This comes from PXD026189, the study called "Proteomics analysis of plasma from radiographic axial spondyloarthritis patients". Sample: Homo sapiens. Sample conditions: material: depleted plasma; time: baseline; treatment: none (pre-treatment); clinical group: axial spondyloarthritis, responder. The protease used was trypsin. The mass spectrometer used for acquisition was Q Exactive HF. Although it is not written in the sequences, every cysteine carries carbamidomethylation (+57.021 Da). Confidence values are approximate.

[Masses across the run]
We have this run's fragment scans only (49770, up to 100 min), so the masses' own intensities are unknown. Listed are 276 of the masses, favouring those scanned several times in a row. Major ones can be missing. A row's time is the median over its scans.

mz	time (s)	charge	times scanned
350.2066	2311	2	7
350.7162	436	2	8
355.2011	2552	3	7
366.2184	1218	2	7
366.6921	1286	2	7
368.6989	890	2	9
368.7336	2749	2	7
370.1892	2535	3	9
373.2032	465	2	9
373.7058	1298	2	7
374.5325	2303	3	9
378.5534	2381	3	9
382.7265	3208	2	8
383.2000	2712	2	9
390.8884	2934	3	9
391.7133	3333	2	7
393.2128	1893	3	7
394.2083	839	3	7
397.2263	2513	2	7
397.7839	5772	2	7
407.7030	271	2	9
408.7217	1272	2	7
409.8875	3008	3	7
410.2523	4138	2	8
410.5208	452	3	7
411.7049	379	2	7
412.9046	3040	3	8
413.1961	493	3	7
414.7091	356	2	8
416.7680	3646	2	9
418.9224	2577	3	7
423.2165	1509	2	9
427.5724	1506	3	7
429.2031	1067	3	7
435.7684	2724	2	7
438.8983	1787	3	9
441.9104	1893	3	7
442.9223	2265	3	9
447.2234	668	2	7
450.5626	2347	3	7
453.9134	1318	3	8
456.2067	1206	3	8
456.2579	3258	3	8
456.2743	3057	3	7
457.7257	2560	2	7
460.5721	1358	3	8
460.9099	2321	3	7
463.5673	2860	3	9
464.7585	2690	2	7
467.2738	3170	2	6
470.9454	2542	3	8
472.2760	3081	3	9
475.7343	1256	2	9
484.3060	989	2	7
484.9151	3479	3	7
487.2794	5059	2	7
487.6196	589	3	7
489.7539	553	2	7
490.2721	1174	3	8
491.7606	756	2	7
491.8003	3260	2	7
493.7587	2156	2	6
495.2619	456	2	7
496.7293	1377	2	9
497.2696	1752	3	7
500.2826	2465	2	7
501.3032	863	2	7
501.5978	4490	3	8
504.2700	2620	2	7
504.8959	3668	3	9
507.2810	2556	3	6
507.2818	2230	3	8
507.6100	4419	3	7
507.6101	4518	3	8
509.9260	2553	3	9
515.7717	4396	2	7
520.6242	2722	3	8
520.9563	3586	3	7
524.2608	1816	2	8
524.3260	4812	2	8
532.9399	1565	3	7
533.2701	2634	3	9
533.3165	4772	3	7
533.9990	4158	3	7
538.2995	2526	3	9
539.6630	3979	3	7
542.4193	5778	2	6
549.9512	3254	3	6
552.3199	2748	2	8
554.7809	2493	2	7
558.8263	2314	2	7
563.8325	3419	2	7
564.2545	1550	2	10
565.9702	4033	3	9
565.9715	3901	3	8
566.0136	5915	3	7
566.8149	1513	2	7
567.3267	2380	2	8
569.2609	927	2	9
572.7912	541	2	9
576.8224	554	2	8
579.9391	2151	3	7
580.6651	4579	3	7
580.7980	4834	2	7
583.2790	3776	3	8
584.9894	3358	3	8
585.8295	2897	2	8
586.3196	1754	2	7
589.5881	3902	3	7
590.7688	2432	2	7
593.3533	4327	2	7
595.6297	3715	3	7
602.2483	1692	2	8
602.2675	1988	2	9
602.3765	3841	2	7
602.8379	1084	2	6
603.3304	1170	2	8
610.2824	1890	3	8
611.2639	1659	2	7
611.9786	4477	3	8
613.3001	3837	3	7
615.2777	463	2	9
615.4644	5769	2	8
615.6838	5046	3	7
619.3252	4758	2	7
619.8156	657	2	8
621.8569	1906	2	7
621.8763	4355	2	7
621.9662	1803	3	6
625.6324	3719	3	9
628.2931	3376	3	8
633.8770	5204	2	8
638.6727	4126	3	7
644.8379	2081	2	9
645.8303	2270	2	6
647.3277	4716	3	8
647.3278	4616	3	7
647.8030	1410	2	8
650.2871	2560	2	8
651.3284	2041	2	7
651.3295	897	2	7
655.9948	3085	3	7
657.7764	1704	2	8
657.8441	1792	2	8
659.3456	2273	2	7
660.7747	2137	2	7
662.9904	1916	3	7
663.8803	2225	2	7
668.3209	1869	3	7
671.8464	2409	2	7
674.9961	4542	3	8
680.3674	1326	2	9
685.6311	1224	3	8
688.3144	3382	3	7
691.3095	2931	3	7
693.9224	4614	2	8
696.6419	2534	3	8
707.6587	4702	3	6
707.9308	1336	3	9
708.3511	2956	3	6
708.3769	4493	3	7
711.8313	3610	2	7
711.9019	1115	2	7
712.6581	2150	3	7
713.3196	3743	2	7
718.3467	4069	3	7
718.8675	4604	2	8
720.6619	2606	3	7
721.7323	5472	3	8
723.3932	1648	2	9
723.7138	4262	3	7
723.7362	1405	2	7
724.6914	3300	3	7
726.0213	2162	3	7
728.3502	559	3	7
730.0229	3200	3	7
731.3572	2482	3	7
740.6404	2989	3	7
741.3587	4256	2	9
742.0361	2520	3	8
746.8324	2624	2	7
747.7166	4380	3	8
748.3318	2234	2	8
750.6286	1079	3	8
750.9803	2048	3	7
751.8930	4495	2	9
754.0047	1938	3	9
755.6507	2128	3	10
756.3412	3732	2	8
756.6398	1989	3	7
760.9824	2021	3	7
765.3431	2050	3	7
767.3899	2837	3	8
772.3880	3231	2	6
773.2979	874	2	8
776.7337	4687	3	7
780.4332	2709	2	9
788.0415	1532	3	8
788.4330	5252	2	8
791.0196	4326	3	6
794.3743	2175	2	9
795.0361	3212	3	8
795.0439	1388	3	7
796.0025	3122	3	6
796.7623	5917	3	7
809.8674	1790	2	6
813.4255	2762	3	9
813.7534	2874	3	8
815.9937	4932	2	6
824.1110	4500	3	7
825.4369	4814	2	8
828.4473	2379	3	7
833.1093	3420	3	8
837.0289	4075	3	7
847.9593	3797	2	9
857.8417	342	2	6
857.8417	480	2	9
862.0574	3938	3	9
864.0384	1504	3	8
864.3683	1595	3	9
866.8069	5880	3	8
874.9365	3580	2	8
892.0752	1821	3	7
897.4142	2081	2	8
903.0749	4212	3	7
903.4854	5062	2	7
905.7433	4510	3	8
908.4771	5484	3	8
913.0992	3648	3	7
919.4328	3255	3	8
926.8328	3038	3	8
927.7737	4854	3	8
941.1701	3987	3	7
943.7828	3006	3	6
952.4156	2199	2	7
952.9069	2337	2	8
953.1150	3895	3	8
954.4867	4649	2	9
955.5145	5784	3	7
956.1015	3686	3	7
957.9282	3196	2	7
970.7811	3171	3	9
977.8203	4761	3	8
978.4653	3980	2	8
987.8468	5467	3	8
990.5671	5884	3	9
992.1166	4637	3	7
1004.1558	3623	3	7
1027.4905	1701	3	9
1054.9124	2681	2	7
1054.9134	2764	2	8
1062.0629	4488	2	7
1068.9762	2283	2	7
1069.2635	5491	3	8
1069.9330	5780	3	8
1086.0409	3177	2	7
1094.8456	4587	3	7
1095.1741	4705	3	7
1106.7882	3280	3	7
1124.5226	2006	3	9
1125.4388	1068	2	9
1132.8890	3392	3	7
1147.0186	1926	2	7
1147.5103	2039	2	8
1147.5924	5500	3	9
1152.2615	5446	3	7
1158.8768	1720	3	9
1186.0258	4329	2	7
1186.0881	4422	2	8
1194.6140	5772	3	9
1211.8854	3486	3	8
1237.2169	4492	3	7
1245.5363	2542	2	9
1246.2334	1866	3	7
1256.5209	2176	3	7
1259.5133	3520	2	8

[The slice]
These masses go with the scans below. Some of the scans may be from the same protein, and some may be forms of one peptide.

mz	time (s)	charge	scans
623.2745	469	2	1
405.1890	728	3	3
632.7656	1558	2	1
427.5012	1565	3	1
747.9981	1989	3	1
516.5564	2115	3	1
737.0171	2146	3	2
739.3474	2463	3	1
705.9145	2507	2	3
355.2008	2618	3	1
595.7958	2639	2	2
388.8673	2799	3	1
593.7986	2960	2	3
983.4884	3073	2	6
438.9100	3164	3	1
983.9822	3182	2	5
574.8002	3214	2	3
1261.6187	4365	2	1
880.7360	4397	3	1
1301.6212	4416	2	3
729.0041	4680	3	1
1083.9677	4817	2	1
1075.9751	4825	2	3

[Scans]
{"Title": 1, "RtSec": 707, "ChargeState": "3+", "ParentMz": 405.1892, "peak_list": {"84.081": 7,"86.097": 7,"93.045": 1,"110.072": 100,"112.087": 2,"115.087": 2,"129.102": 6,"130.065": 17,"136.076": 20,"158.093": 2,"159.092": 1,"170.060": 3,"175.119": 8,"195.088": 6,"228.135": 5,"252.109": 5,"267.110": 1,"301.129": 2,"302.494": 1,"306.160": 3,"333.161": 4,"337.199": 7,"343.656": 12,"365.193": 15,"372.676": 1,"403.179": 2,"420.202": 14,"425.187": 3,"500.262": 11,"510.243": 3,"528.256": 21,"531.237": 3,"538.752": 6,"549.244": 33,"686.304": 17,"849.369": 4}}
Peak identities: y1 +R (175.119), y2 +M (306.160), y3 +N (420.202), y4 +E (549.244), y5 +H (686.304), y5++ (343.656), y6 +Y (849.369), y6++ (425.187), y8++ +GL (510.243), y9++ +G (538.752), b2 +HG (195.088), b3 +G (252.109), b4 +L (365.193), b5 +Y (528.256), b6++ +H (333.161), y1-NH3 (158.093), y3-NH3 (403.179), y4-H2O (531.237), a4 (337.199), a5 (500.262), int(GGL) (228.135), int(HE) (267.110), int(YH) (301.129), imm L/I (86.097), imm H (110.072), imm R-NH3 (112.087), imm Y (136.076)
Possible identities: {"HGGLYHENMR": 0.99}

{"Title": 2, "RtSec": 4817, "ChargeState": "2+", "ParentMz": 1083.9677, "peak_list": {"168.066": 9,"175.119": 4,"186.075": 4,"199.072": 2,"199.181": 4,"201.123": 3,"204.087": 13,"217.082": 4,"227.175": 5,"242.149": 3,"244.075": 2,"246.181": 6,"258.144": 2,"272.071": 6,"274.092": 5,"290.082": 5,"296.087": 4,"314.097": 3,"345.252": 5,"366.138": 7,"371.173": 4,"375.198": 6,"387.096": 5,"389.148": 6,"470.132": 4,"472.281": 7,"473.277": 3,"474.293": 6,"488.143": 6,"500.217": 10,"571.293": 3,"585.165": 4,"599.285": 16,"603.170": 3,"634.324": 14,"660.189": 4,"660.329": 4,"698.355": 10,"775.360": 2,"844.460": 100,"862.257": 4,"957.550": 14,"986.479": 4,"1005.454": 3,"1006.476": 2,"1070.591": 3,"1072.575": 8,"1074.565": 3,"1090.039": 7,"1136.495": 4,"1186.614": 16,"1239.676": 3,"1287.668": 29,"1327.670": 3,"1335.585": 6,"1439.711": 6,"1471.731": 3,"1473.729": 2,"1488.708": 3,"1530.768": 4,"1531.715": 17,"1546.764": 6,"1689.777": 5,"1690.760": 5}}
Peak identities: y2 +VK (246.181), y3 +V (345.252), y4 +E (474.293), y5 +C (634.324), y7 +PI (844.460), y8 +I (957.550), y9 +D (1072.575), y10 +N (1186.614), y11 +T (1287.668), y13 +GW[Oxidation] (1546.764), b2 +EC (290.082), y12-H2O (1471.731), b2-H2O (272.071), b3-H2O (387.096), b4-H2O (488.143), b5-H2O (603.170), b6-H2O (660.189), int(DT-H2O) (199.072), int(DT) (217.082), int(PIC) (371.173), int(CEV) (389.148), int(PICE) (500.217), int(PICEV) (599.285), int(PICEVV) (698.355)
Possible identities: {"ECDTDGW[Oxidation]TNDIPICEVVK": 0.75}

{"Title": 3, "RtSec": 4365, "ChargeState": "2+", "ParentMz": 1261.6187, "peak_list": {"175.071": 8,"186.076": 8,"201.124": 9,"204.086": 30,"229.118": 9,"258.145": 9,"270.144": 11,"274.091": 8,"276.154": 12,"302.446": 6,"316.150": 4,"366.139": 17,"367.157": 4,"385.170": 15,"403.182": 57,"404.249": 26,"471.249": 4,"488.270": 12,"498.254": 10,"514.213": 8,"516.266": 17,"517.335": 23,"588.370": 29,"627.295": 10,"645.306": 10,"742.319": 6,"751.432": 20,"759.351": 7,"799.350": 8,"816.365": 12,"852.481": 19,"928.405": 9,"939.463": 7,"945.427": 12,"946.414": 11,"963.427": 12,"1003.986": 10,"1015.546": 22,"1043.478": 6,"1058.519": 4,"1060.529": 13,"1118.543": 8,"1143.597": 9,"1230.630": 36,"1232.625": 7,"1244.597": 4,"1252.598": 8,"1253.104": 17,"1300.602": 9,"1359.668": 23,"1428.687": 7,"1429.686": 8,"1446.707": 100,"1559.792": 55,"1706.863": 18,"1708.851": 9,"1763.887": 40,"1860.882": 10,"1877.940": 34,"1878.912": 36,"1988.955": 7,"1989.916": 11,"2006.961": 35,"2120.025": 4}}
Peak identities: y2 +EK (276.154), y3 +K (404.249), y4 +L (517.335), y5 +A (588.370), y6 +Y (751.432), y7 +T (852.481), y8 +Y (1015.546), y9 +Q (1143.597), y10 +S (1230.630), y11 +E (1359.668), y12 +S (1446.707), y13 +I (1559.792), y14 +F (1706.863), y15 +G (1763.887), y16 +N (1877.940), y16++ (939.463), y17 +E (2006.961), y17++ (1003.986), y18 +I (2120.025), y18++ (1060.529), b2 +SS (175.071), b4 +ID (403.182), b5 +I (516.266), b6 +E (645.306), b7 +N (759.351), b8 +G (816.365), y2-H2O (258.145), y12-H2O (1428.687), y12-NH3 (1429.686), y16-NH3 (1860.882), y17-H2O (1988.955), y17-NH3 (1989.916), b3-H2O (270.144), b4-H2O (385.170), b5-H2O (498.254), b6-H2O (627.295), b7-NH3 (742.319), b8-NH3 (799.350), b9-H2O (945.427), b9-NH3 (946.414), b10-H2O (1058.519), a5 (488.270), parent-H2O++ (1252.598), parent-NH3++ (1253.104), int(SI) (201.124), int(ID) (229.118), int(SID) (316.150)
Possible identities: {"SSIDIENGFISESQYTYALKEK": 0.99}

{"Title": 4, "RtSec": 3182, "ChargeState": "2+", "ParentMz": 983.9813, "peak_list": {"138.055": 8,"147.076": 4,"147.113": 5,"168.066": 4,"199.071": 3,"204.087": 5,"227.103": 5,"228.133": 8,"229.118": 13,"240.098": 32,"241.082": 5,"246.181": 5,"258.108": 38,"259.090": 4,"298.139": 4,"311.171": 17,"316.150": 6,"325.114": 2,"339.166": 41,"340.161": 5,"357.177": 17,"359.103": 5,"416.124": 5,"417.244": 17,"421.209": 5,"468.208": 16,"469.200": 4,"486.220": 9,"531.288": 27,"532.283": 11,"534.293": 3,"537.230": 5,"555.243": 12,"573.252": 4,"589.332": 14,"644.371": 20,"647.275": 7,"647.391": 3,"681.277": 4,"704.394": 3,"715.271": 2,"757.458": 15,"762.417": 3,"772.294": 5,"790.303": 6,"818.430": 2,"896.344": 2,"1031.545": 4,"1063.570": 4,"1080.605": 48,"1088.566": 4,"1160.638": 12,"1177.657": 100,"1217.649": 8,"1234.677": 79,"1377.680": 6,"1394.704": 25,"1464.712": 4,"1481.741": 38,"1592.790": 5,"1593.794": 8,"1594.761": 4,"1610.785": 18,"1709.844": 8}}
Peak identities: y1 +K (147.113), y2 +V (246.181), y4 +GN (417.244), y5 +N (531.288), y6 +L (644.371), y7 +L (757.458), y10 +PPE (1080.605), y11 +P (1177.657), y11++ (589.332), y12 +G (1234.677), y13 +C (1394.704), y14 +S (1481.741), y15 +Q[Deamidated] (1610.785), y16 +V (1709.844), b2 +EQ (258.108), b3 +V (357.177), b4 +Q[Deamidated] (486.220), b5 +S (573.252), b7 +CG (790.303), y10-NH3 (1063.570), y11-NH3 (1160.638), y12-NH3 (1217.649), y13-NH3 (1377.680), y14-NH3 (1464.712), b2-H2O (240.098), b2-NH3 (241.082), b3-H2O (339.166), b4-H2O (468.208), b5-H2O (555.243), b6-H2O (715.271), b7-H2O (772.294), int(PE) (227.103), int(QV) (228.133), int(VQ[Deamidated]) (229.118), int(VQ[Deamidated]S-H2O) (298.139), int(VQ[Deamidated]S) (316.150), int(PPPE) (421.209), int(PPPEL) (534.293)
Possible identities: {"EQVQ[Deamidated]SCGPPPELLNGNVK": 0.99}

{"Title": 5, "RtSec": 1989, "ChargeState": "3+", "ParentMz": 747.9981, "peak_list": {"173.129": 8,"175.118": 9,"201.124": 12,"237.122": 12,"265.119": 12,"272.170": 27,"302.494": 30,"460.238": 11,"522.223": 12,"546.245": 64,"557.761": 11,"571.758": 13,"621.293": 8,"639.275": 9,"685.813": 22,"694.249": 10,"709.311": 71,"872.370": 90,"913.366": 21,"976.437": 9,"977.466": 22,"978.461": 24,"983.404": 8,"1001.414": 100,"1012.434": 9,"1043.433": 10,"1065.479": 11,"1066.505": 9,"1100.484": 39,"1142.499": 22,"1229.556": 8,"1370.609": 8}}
Peak identities: y1 +R (175.118), y2 +P (272.170), y4 +CN (546.245), y5 +Y (709.311), y6 +Y (872.370), y7 +E (1001.414), y8 +V (1100.484), b9 (1043.433), b9++ (522.223), b10 +V (1142.499), b10++ (571.758), b11++ +V (621.293), b12 +E (1370.609), b12++ (685.813), y7-H2O (983.404)
Possible identities: {"T[Dehydrated]KEEYGHSEVVEYYCNPR": 0.10, "TKEEYGHS[Dehydrated]EVVEYYCNPR": 0.10, "TKE[Dehydrated]EYGHSEVVEYYCNPR": 0.05, "TKEE[Dehydrated]YGHSEVVEYYCNPR": 0.05}

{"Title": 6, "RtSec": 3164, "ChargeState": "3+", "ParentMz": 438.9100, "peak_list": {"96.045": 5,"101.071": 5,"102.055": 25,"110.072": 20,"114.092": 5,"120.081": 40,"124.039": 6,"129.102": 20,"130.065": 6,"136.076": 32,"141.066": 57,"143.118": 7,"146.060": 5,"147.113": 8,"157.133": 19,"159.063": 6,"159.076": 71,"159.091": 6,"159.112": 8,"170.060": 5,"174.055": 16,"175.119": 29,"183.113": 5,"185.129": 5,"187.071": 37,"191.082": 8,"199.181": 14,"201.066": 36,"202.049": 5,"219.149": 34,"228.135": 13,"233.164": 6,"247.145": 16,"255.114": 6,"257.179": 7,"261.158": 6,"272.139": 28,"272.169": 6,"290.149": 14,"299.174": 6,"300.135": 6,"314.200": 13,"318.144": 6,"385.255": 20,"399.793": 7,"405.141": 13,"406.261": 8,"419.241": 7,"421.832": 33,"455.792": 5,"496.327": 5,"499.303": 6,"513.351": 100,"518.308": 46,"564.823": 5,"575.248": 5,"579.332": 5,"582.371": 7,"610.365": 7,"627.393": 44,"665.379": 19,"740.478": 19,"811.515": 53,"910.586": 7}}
Peak identities: y1 +K (147.113), y4 +PLR (513.351), y4++ (257.179), y5 +N (627.393), y5++ (314.200), y6 +L (740.478), y7 +A (811.515), y7++ (406.261), y8 +V (910.586), y8++ (455.792), b2 +GE (187.071), b3 +W[Dioxidation] (405.141), b5 +VA (575.248), y1-H2O (129.102), y4-NH3 (496.327), y5-NH3 (610.365), a2 (159.076), int(ALN) (299.174), imm E (102.055), imm W (159.091)
Possible identities: {"GEW[Dioxidation]VALNPLRK": 0.90}

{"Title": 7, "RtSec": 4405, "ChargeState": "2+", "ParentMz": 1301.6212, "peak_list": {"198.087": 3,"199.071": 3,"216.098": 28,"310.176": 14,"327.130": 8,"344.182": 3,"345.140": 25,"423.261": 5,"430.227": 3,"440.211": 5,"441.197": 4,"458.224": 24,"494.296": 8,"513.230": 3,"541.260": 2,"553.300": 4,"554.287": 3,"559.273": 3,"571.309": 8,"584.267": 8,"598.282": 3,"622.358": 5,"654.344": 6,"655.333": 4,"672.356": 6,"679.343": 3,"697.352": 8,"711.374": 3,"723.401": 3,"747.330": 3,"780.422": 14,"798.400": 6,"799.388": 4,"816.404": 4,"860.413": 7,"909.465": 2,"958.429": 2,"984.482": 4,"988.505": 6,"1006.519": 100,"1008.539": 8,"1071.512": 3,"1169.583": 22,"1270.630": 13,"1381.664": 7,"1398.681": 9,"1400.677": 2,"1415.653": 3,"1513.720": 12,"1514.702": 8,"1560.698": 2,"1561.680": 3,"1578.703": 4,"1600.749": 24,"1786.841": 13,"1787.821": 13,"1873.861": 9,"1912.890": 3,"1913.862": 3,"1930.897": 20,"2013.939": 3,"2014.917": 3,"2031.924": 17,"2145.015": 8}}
Peak identities: y2 +YK (310.176), y3 +I (423.261), y4 +A (494.296), y5 +Q (622.358), y6 +T (723.401), y7 +G (780.422), y8 +E (909.465), y9 +P (1006.519), y10 +Y (1169.583), y11 +T (1270.630), y12 +Q (1398.681), y13 +D (1513.720), y14 +S (1600.749), y15 +W (1786.841), y16 +S (1873.861), y17 +G (1930.897), y18 +T (2031.924), y19 +L (2145.015), b2 +NT (216.098), b3 +E (345.140), b4 +I (458.224), b5 +L (571.309), b6 +T (672.356), b8 +GS (816.404), y9-H2O (988.505), y12-NH3 (1381.664), y17-NH3 (1913.862), y18-NH3 (2014.917), b2-H2O (198.087), b2-NH3 (199.071), b3-H2O (327.130), b4-H2O (440.211), b4-NH3 (441.197), b5-H2O (553.300), b5-NH3 (554.287), b6-H2O (654.344), b6-NH3 (655.333), b7-H2O (711.374), b8-H2O (798.400), b8-NH3 (799.388), b9-H2O (984.482), b10-H2O (1071.512), b13-H2O (1415.653), b14-H2O (1578.703), a4 (430.227), int(TEI) (344.182), int(PEGTQ) (513.230), int(PEGTQA) (584.267)
Possible identities: {"NTEILTGSWSDQTYPEGTQAIYK": 0.99}

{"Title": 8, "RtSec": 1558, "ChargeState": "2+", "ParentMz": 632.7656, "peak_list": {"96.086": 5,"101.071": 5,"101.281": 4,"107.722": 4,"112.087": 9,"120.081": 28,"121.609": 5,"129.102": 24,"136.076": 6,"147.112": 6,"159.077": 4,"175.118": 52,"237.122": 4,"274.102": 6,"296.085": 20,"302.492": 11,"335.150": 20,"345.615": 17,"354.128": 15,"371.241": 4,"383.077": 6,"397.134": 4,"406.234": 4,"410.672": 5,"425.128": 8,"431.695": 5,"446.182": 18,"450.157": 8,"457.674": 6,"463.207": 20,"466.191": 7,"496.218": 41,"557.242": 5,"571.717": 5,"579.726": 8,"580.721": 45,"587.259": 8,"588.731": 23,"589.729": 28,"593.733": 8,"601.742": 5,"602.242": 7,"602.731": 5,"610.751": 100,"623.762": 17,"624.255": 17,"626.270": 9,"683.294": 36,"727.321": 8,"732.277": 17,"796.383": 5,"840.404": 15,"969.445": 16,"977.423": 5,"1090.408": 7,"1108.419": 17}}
Peak identities: y1 +R (175.118), y2 +C (335.150), y3 +Q (463.207), y4 +Y (626.270), y5 +T (727.321), y6 +I (840.404), y7 +E (969.445), b2 +TG (159.077), b3 +D[Cation:Na] (296.085), b4 +E (425.128), b9 (1090.408), y3-NH3 (446.182), a4 (397.134), parent-H2O++ (623.762), parent-NH3++ (624.255), imm Q (101.071), imm R-NH3 (112.087), imm Y (136.076)
Possible identities: {"TGDEITYQCR with a sodium ion in place of a proton (+21.982 Da); the site is not settled": 0.90}

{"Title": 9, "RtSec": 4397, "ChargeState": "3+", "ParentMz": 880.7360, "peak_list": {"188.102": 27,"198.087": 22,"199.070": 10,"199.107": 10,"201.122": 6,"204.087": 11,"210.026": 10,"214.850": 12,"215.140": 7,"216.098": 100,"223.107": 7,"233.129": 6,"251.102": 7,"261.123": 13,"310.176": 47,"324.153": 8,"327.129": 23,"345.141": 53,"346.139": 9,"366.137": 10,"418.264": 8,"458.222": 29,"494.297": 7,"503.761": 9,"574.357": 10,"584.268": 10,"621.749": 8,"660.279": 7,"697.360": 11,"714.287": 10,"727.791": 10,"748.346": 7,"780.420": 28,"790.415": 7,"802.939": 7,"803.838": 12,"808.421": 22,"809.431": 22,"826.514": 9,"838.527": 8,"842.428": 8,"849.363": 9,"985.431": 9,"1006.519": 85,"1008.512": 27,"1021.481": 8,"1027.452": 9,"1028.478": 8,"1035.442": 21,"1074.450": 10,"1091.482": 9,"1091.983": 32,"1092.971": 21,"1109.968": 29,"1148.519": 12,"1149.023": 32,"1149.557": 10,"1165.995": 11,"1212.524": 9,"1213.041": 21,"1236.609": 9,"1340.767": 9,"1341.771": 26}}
Peak identities: y2 +YK (310.176), y4 +AI (494.297), y7 +GTQ (780.420), y9 +PE (1006.519), y9++ (503.761), y18++ (1035.442), y19++ +L (1091.983), y20++ +I (1148.519), y21++ +E (1213.041), b2 +NT (216.098), b3 +E (345.141), b4 +I (458.222), b2-H2O (198.087), b2-NH3 (199.070), b3-H2O (327.129), a2 (188.102), int(LT) (215.140), int(YP-CO) (233.129), int(YP) (261.123), int(PEGTQA) (584.268)
Possible identities: {"NTEILTGSWSDQTYPEGTQAIYK and a potassium ion in place of a proton (+37.956 Da), position not fixed by the fragments": 0.40}

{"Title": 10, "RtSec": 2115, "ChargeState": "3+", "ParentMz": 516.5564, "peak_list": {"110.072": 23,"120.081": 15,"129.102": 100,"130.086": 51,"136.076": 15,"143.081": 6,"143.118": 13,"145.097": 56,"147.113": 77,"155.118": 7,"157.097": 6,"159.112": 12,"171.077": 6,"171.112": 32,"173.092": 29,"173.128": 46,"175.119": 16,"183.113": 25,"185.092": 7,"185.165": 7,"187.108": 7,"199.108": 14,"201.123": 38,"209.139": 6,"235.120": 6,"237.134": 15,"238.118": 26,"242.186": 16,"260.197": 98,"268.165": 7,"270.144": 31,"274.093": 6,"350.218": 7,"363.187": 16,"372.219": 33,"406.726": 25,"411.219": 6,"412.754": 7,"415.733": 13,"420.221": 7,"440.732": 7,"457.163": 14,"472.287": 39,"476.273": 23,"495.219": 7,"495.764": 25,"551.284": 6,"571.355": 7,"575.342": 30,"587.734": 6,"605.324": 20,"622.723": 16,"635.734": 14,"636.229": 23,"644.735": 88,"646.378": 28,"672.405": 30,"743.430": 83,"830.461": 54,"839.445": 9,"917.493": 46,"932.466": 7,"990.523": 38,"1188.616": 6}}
Peak identities: y1 +K (147.113), y2 +I (260.197), b7++ (457.163), b10++ +YPD (644.735), y1-H2O (129.102), y1-NH3 (130.086), y2-H2O (242.186), b10-H2O++ (635.734), b10-NH3++ (636.229), imm Y (136.076)
Possible identities: {"CTLKPCDYPDIK with a calcium ion in place of two protons (+37.947 Da) (unlocalised)": 0.35}

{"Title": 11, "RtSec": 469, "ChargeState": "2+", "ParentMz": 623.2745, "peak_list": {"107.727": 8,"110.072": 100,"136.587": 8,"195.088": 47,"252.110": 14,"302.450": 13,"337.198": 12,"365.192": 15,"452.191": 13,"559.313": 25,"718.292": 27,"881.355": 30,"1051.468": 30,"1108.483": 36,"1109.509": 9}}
Relative to scan 1, the neutral mass is about 31.99 Da heavier. Shared peaks include that scan's b2, b3 and b4. Shifted by that mass: that scan's y3 to 452.191, y5 to 718.292, y6 to 881.355.
Peak identities: y3 +NM[Dioxidation]R (452.191), y5 +HE (718.292), y6 +Y (881.355), y8 +GL (1051.468), y9 +G (1108.483), b2 +HG (195.088), b3 +G (252.110), b4 +L (365.192), a4 (337.198), imm H (110.072)
Possible identities: {"HGGLYHENM[Dioxidation]R": 0.85}

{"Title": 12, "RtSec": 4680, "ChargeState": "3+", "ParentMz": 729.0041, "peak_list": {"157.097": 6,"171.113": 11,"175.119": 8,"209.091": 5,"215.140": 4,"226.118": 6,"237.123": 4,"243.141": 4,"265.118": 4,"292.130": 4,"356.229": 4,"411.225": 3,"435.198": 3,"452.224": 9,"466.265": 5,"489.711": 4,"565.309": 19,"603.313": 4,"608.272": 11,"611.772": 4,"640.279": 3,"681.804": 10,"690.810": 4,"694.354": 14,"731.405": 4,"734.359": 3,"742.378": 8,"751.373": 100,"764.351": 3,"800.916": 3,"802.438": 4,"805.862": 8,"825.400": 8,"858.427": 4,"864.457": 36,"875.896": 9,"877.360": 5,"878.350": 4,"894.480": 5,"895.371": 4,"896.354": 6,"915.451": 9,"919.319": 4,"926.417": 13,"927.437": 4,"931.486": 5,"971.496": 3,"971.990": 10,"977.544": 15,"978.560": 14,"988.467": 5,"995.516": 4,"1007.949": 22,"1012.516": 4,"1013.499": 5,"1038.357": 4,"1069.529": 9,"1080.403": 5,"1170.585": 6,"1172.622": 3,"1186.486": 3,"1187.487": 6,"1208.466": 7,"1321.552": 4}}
Peak identities: y1 +R (175.119), y3 +NY (452.224), y4 +I (565.309), y5 +E (694.354), y6 +G (751.373), y7 +L (864.457), y8 +L (977.544), y14++ (875.896), y15++ +T (926.417), y16++ +Y (1007.949), b2 +AV (171.113), b9 (1080.403), b10 +Q (1208.466), b11 +L (1321.552), y3-NH3 (435.198), int(YT-CO) (237.123), int(YT) (265.118), int(YQ) (292.130)
Possible identities: {"AVYTCNEGYQLLGEINYR, carrying a sodium ion in place of a proton (+21.982 Da) at an undetermined site": 0.90}

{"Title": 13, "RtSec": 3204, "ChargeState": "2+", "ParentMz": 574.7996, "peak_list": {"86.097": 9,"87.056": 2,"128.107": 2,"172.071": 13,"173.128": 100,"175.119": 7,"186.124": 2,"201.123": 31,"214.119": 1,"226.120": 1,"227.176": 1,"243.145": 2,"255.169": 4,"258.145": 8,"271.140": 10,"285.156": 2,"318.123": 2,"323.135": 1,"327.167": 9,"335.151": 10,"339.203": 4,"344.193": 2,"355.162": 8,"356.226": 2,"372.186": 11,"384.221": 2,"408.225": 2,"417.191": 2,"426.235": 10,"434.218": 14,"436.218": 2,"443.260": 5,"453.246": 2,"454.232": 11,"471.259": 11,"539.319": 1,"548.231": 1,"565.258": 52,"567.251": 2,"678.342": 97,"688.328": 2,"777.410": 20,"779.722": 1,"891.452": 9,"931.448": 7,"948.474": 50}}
Peak identities: y1 +R (175.119), y2 +C (335.151), y3 +V (434.218), y4 +M (565.258), y5 +I (678.342), y6 +V (777.410), y7 +N (891.452), y8 +G (948.474), b2 +SL (201.123), b3 +G (258.145), b4 +N (372.186), b5 +V (471.259), y2-NH3 (318.123), y3-NH3 (417.191), y4-NH3 (548.231), y8-NH3 (931.448), b4-NH3 (355.162), b5-H2O (453.246), b5-NH3 (454.232), a2 (173.128), a4 (344.193), a5 (443.260), int(GN) (172.071), int(NV-CO) (186.124), int(NV) (214.119), int(GNV) (271.140), int(LGN) (285.156), int(LGNV) (384.221), imm L/I (86.097), imm N (87.056)
Possible identities: {"SLGNVIMVCR": 0.99}

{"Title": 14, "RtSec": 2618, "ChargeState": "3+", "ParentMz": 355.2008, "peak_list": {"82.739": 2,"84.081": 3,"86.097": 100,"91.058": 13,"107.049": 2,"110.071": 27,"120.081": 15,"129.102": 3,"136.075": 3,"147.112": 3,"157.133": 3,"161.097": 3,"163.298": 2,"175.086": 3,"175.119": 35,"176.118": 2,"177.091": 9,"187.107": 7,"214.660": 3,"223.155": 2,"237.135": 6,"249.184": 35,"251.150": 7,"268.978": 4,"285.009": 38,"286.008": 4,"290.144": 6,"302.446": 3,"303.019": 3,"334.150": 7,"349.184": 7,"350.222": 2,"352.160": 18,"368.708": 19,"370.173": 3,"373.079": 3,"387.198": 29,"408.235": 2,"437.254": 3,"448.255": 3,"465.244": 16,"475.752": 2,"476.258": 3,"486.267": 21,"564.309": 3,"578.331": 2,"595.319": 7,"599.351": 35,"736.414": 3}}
Peak identities: y1 +R (175.119), y2 +D (290.144), y3 +P (387.198), y4 +V (486.267), y5 +L (599.351), y6 +H (736.414), y6++ (368.708), y8++ +DV (475.752), b4 (465.244), b5 +L (578.331), y3-NH3 (370.173), a4 (437.254), int(HL-CO) (223.155), int(VH) (237.135), int(HL) (251.150), int(DVH) (352.160), imm L/I (86.097), imm H (110.071)
Possible identities: {"IDVHLVPDR": 0.99}

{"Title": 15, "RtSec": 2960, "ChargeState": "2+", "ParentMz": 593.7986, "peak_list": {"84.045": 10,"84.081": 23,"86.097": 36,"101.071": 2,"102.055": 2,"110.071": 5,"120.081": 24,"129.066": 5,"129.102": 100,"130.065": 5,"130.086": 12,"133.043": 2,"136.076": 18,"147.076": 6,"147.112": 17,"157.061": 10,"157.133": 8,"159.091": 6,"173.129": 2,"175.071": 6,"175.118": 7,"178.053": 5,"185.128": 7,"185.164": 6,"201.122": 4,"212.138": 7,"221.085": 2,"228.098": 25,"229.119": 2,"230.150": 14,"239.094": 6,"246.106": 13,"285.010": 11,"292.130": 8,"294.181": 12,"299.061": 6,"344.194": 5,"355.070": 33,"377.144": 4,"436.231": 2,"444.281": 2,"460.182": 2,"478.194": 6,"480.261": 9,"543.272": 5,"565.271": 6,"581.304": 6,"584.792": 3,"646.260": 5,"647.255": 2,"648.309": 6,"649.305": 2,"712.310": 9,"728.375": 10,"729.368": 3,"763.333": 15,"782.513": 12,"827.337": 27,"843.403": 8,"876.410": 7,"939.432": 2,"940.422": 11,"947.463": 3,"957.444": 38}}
Peak identities: y1 +K (147.112), y2 +F (294.181), y3 +W (480.261), y4 +T (581.304), y5 +F (728.375), y6 +D (843.403), y7 +N (957.444), y8++ +K (543.272), b2 +TK (230.150), b3 +N (344.194), y1-H2O (129.102), y1-NH3 (130.086), y7-H2O (939.432), y7-NH3 (940.422), b2-H2O (212.138), parent-H2O++ (584.792), int(NDF) (377.144), int(NDFT) (478.194), imm K-NH3 (84.081), imm F (120.081), imm W (159.091)
Possible identities: {"TKNDFTWFK": 0.99}
Likely also present: SSALDM[Oxidation]ENFR/2 at m/z 593.26, with b2 (175.071), y1 (175.118), b3 (246.106), y3 (436.231), y4 (565.271), y5 (712.310), y6 (827.337)

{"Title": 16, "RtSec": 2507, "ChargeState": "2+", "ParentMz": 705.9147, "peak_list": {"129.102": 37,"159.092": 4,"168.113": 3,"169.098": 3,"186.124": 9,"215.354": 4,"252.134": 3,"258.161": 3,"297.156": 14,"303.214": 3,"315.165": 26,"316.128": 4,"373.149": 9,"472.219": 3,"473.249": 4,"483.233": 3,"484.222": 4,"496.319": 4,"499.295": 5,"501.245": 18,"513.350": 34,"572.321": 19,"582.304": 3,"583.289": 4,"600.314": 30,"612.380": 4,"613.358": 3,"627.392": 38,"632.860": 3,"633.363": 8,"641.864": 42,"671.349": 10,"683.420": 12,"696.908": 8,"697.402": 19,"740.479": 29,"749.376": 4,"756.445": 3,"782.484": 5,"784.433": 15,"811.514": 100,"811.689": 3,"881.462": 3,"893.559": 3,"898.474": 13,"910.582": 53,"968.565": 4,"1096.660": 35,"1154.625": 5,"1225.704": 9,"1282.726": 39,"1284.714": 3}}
Relative to scan 6, this peptide measures about 96.11 Da heavier. The peaks in common include scan 6's y4, y5, y6, y7 and y8. Shifted by that mass: that scan's b3 to 501.245 (b4 here), b5 to 671.349 (b6 here).
Peak identities: y2 +RK (303.214), y4 +PL (513.350), y5 +N (627.392), y6 +L (740.479), y7 +A (811.514), y8 +V (910.582), y9 +W (1096.660), y10 +E (1225.704), y10++ (613.358), y11 +G (1282.726), y11++ (641.864), b2 +KG (186.124), b3 +E (315.165), b4 +W (501.245), b5 +V (600.314), b6 +A (671.349), b7 +L (784.433), b8 +N (898.474), b11++ +PLR (632.860), y1-H2O (129.102), y4-NH3 (496.319), y8-NH3 (893.559), b2-H2O (168.113), b2-NH3 (169.098), b3-H2O (297.156), b4-H2O (483.233), b4-NH3 (484.222), b5-H2O (582.304), b5-NH3 (583.289), a4 (473.249), a5 (572.321), parent-H2O++ (696.908), parent-NH3++ (697.402), int(EW) (316.128), int(GEW) (373.149), int(GEWV) (472.219), imm W (159.092)
Possible identities: {"KGEWVALNPLRK": 0.99}

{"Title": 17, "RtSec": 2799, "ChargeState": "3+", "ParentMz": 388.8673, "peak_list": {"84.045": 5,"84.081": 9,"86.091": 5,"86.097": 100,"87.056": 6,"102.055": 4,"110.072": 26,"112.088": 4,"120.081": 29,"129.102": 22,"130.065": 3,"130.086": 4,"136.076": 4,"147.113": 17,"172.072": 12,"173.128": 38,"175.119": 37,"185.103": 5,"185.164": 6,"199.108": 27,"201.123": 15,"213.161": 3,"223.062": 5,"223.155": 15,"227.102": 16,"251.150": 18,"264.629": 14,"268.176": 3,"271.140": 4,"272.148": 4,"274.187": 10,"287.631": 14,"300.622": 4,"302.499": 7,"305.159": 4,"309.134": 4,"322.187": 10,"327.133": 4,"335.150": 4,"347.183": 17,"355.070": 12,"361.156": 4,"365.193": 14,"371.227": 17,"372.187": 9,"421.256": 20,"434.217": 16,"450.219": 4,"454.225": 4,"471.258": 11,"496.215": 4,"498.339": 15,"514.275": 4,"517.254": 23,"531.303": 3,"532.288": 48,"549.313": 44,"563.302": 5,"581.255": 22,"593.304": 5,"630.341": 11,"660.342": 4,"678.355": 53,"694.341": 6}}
Relative to scan 13, this peptide measures about 16.00 Da heavier. The peaks in common include that scan's b2, b4, b5, y1, y2 and y3. Shifted by that mass: that scan's y4 to 581.255, y5 to 694.341.
Peak identities: y1 +R (175.119), y2 +C (335.150), y3 +V (434.217), y4 +M[Oxidation] (581.255), y5 +I (694.341), y7++ +NV (454.225), b2 +SL (201.123), b4 +GN (372.187), b5 +V (471.258), y4-CH4SO (517.254), y5-CH4SO (630.341), a2 (173.128), int(GNV) (271.140), imm L/I (86.097), imm N (87.056), imm R-NH3 (112.088)
Possible identities: {"SLGNVIM[Oxidation]VCR": 0.99}

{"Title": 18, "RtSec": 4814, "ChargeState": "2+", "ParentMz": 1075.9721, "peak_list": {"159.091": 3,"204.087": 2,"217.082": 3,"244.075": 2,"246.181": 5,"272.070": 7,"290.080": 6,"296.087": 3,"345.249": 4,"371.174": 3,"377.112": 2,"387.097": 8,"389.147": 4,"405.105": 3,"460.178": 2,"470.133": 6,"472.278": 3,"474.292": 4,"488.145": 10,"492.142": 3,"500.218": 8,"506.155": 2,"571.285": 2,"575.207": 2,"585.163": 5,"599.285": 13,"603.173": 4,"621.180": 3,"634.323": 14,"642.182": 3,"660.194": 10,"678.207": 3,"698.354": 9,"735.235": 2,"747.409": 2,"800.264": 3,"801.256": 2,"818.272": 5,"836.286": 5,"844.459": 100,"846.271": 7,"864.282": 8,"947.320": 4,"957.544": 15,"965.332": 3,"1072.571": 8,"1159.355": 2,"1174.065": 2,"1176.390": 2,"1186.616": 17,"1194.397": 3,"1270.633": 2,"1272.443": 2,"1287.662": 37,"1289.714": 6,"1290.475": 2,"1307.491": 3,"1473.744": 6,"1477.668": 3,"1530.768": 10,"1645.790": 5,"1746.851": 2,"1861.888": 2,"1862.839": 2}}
Peak identities: y2 +VK (246.181), y3 +V (345.249), y4 +E (474.292), y5 +C (634.323), y6 +I (747.409), y7 +P (844.459), y8 +I (957.544), y9 +D (1072.571), y10 +N (1186.616), y11 +T (1287.662), y12 +W (1473.744), y13 +G (1530.768), y14 +D (1645.790), y15 +T (1746.851), b2 +EC (290.080), b3 +D (405.105), b4 +T (506.155), b5 +D (621.180), b6 +G (678.207), b7 +W (864.282), b8 +T (965.332), b10 +ND (1194.397), b11 +I (1307.491), y11-NH3 (1270.633), b2-H2O (272.070), b3-H2O (387.097), b4-H2O (488.145), b5-H2O (603.173), b6-H2O (660.194), b7-H2O (846.271), b8-H2O (947.320), b10-H2O (1176.390), a3 (377.112), a7 (836.286), int(DT) (217.082), int(PIC) (371.174), int(CEV) (389.147), int(CDTD) (492.142), int(PICE) (500.218), int(PICEV) (599.285), int(PICEVV) (698.354), imm W (159.091)
Possible identities: {"ECDTDGWTNDIPICEVVK": 0.99}

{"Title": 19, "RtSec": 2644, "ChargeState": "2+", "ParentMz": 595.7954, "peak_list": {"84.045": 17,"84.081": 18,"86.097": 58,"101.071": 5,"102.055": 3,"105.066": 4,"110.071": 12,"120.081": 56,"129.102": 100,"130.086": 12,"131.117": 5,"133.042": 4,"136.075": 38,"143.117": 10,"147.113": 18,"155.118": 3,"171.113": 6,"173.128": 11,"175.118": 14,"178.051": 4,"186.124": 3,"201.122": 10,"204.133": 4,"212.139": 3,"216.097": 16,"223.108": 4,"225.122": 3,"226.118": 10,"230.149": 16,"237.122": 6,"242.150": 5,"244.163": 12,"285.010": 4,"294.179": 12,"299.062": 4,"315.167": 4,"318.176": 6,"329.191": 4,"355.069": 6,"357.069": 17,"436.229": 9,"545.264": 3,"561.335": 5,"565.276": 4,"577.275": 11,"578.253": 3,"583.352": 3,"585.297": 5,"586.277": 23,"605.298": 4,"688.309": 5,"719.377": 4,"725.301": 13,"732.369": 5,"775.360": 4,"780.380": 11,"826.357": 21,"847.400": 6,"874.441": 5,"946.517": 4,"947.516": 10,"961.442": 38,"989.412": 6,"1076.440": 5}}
Against scan 15, this peptide measures about 3.99 Da heavier. The peaks in common include that scan's b2, y1 and y2. Shifted by that mass, divided by the ion's charge: scan 15's y4 to 585.297, y5 to 732.369, y6 to 847.400, y7 to 961.442, y8++ to 545.264.
Peak identities: y1 +K (147.113), y2 +F (294.179), y4 +TW[Trp->Kynurenin] (585.297), y5 +F (732.369), y6 +D (847.400), y7 +N (961.442), y8++ +K (545.264), b2 +TK (230.149), y1-H2O (129.102), y1-NH3 (130.086), b2-H2O (212.139), imm K-NH3 (84.081), imm F (120.081)
Possible identities: {"TKNDFTW[Trp->Kynurenin]FK": 0.90}

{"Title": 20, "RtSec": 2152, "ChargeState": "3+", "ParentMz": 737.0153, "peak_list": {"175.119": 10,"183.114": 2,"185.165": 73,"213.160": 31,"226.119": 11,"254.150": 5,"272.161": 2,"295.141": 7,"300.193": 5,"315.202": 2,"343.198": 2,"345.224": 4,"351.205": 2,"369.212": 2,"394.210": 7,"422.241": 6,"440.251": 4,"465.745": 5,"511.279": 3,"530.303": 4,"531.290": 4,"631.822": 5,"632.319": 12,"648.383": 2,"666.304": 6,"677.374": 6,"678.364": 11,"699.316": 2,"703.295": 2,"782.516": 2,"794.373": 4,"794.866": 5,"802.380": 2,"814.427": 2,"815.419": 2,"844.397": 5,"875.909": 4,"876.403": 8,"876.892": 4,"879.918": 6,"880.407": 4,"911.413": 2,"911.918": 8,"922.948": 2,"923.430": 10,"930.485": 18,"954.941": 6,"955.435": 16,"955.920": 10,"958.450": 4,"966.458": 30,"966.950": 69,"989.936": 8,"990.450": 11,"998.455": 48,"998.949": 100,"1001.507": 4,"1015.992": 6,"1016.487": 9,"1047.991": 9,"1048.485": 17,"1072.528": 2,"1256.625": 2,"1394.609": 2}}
Peak identities: y1 +R (175.119), y3 +AV (345.224), y5 +GQ[Deamidated] (531.290), y6 +F (678.364), y7 +H (815.419), y10++ +REY (632.319), y14++ (876.403), y15++ +A (911.918), y16++ +S (955.435), y17++ +S (998.949), y17+++ (666.304), y18++ +V (1048.485), b2 +IV (213.160), b3 +S (300.193), y13-NH3++ (794.373), y14-CH4SO++ (844.397), y15-CH4SO++ (879.918), y16-CH4SO++ (923.430), y17-CH4SO++ (966.950), y17-H2O++ (989.936), y18-CH4SO++ (1016.487), b4-H2O (369.212), b5-H2O (440.251), a2 (185.165)
Possible identities: {"IVSSAM[Oxidation]EPDREYHFGQ[Deamidated]AVR": 0.90}

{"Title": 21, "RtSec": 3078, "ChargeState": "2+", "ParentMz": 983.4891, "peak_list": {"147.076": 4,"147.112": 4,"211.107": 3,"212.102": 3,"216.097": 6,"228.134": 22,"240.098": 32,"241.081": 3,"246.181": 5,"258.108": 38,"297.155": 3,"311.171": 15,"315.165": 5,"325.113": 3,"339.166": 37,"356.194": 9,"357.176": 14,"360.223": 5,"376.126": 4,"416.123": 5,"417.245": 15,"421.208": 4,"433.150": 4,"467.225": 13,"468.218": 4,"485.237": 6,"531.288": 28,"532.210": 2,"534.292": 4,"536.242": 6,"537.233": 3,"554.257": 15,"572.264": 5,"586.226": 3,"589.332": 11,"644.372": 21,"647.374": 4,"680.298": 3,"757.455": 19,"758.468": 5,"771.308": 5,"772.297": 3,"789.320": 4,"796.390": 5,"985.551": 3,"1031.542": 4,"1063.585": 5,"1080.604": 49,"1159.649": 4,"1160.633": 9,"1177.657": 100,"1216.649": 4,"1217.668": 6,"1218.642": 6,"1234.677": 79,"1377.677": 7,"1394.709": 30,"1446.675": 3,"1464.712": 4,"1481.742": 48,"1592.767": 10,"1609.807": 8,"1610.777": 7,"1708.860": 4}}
Against scan 4, the neutral mass is about 0.98 Da lighter. The peaks in common include scan 4's y6, y7, y10, y11, y11++, y12, y13 and y14. Shifted by that mass: that scan's b4 to 485.237, b5 to 572.264, b7 to 789.320, y15 to 1609.807, y16 to 1708.860.
Peak identities: y1 +K (147.112), y2 +V (246.181), y3 +N (360.223), y4 +G (417.245), y5 +N (531.288), y6 +L (644.372), y7 +L (757.455), y10 +PPE (1080.604), y11 +P (1177.657), y11++ (589.332), y12 +G (1234.677), y13 +C (1394.709), y14 +S (1481.742), y15 +Q (1609.807), y16 +V (1708.860), b2 +EQ (258.108), b3 +V (357.176), b4 +Q (485.237), b5 +S (572.264), b7 +CG (789.320), y10-NH3 (1063.585), y11-H2O (1159.649), y11-NH3 (1160.633), y13-NH3 (1377.677), y14-NH3 (1464.712), y15-NH3 (1592.767), b2-H2O (240.098), b2-NH3 (241.081), b3-H2O (339.166), b4-H2O (467.225), b5-H2O (554.257), b7-H2O (771.308), b7-NH3 (772.297), int(QS) (216.097), int(QV) (228.134), int(VQS-H2O) (297.155), int(VQS) (315.165), int(QVQ) (356.194), int(QSC) (376.126), int(PPPE) (421.208), int(QSCG) (433.150), int(PPPEL) (534.292), int(PPPELL) (647.374)
Possible identities: {"EQVQSCGPPPELLNGNVK": 0.99}

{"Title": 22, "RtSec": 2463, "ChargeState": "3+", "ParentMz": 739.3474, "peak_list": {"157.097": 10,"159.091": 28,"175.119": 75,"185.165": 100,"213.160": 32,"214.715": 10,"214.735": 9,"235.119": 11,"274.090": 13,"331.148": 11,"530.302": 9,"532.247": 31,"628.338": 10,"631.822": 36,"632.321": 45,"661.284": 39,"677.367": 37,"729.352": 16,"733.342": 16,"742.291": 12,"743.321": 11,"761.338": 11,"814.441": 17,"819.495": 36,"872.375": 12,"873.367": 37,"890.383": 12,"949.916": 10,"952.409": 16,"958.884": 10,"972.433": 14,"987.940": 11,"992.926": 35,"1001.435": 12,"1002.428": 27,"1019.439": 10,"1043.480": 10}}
Peak identities: y1 +R (175.119), y5 (530.302), y6 +F (677.367), y7 +H (814.441), y10++ +REY (631.822), y17++ (1002.428), b2 +IV (213.160), b7 (742.291), b15++ (872.375), y12-NH3++ (729.352), y16-H2O++ (949.916), a2 (185.165), parent-H2O+++ (733.342), y10++ 13C (632.321)
Possible identities: {"IVSSAMEPDREYHFGQAVR with an aluminium ion in place of three protons (+23.958 Da) (unlocalised)": 0.40}

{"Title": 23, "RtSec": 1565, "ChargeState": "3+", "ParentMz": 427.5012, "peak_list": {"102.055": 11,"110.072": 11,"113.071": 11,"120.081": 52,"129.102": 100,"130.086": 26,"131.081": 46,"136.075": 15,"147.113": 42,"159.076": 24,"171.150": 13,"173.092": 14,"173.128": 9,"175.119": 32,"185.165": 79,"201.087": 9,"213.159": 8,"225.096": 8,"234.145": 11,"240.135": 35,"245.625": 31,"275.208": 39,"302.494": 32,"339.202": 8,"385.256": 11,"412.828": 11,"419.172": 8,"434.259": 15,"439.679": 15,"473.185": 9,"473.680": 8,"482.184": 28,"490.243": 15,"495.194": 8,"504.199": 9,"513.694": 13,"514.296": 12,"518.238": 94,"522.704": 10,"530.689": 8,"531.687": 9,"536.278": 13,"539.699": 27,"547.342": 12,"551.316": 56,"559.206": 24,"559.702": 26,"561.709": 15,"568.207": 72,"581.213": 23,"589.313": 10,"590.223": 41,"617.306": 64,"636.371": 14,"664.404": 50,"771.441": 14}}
Peak identities: y1 +R (175.119), y7++ (504.199), y8++ +D (561.709), y9++ +G (590.223), b2 +TG (159.076), y7-H2O++ (495.194), y9-H2O++ (581.213), a2 (131.081), imm Y (136.075)
Possible identities: {"TGDEITYQCR with a calcium ion in place of two protons (+37.947 Da); the site is not settled": 0.30}

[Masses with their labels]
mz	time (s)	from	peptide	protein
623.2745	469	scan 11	HGGLYHENM[Dioxidation]R	CFH
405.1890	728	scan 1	HGGLYHENMR	CFH
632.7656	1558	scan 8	TGDEITYQCR plus a sodium ion in place of a proton (+21.982 Da), site not determined	CFH
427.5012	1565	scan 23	TGDEITYQCR + a calcium ion in place of two protons (+37.947 Da) (site open) (only a guess)	CFH, if the peptide is right
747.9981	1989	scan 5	T[Dehydrated]KEEYGHSEVVEYYCNPR (only a guess)	CFH, if the peptide is right
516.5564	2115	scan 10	CTLKPCDYPDIK, carrying a calcium ion in place of two protons (+37.947 Da) at an undetermined site (only a guess)	CFH, if the peptide is right
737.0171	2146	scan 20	IVSSAM[Oxidation]EPDREYHFGQ[Deamidated]AVR	CFH
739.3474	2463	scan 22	IVSSAMEPDREYHFGQAVR plus an aluminium ion in place of three protons (+23.958 Da), site not determined (only a guess)	CFH, if the peptide is right
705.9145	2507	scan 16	KGEWVALNPLRK	CFH
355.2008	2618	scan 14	IDVHLVPDR	CFH
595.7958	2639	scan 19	TKNDFTW[Trp->Kynurenin]FK	CFH
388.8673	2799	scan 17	SLGNVIM[Oxidation]VCR	CFH
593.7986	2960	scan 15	TKNDFTWFK	CFH
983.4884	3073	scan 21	EQVQSCGPPPELLNGNVK	CFH
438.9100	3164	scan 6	GEW[Dioxidation]VALNPLRK	CFH
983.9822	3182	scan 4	EQVQ[Deamidated]SCGPPPELLNGNVK	CFH
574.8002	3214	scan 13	SLGNVIMVCR	CFH
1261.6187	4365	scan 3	SSIDIENGFISESQYTYALKEK	CFH
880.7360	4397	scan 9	NTEILTGSWSDQTYPEGTQAIYK with a potassium ion in place of a proton (+37.956 Da); the site is not settled (only a guess)	CFH, if the peptide is right
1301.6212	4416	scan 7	NTEILTGSWSDQTYPEGTQAIYK	CFH
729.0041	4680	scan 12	AVYTCNEGYQLLGEINYR plus a sodium ion in place of a proton (+21.982 Da), site not determined	CFH
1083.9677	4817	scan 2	ECDTDGW[Oxidation]TNDIPICEVVK (uncertain)	CFH, if the peptide is right
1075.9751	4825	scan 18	ECDTDGWTNDIPICEVVK	CFH

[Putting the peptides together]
- Scans 1, 3, 4, 6, 7, 8, 11, 12, 13, 14, 15, 16, 17, 18, 19, 20 and 21: 13 peptides of Complement factor H (CFH, P08603). These scans cover residues 29-51, 58-79, 110-145, 157-175, 286-295, 332-341, 451-472, 519-527, 574-582 and 625-642 of its 1231 residues. Scans 2, 5, 9, 10, 22 and 23 may belong here too.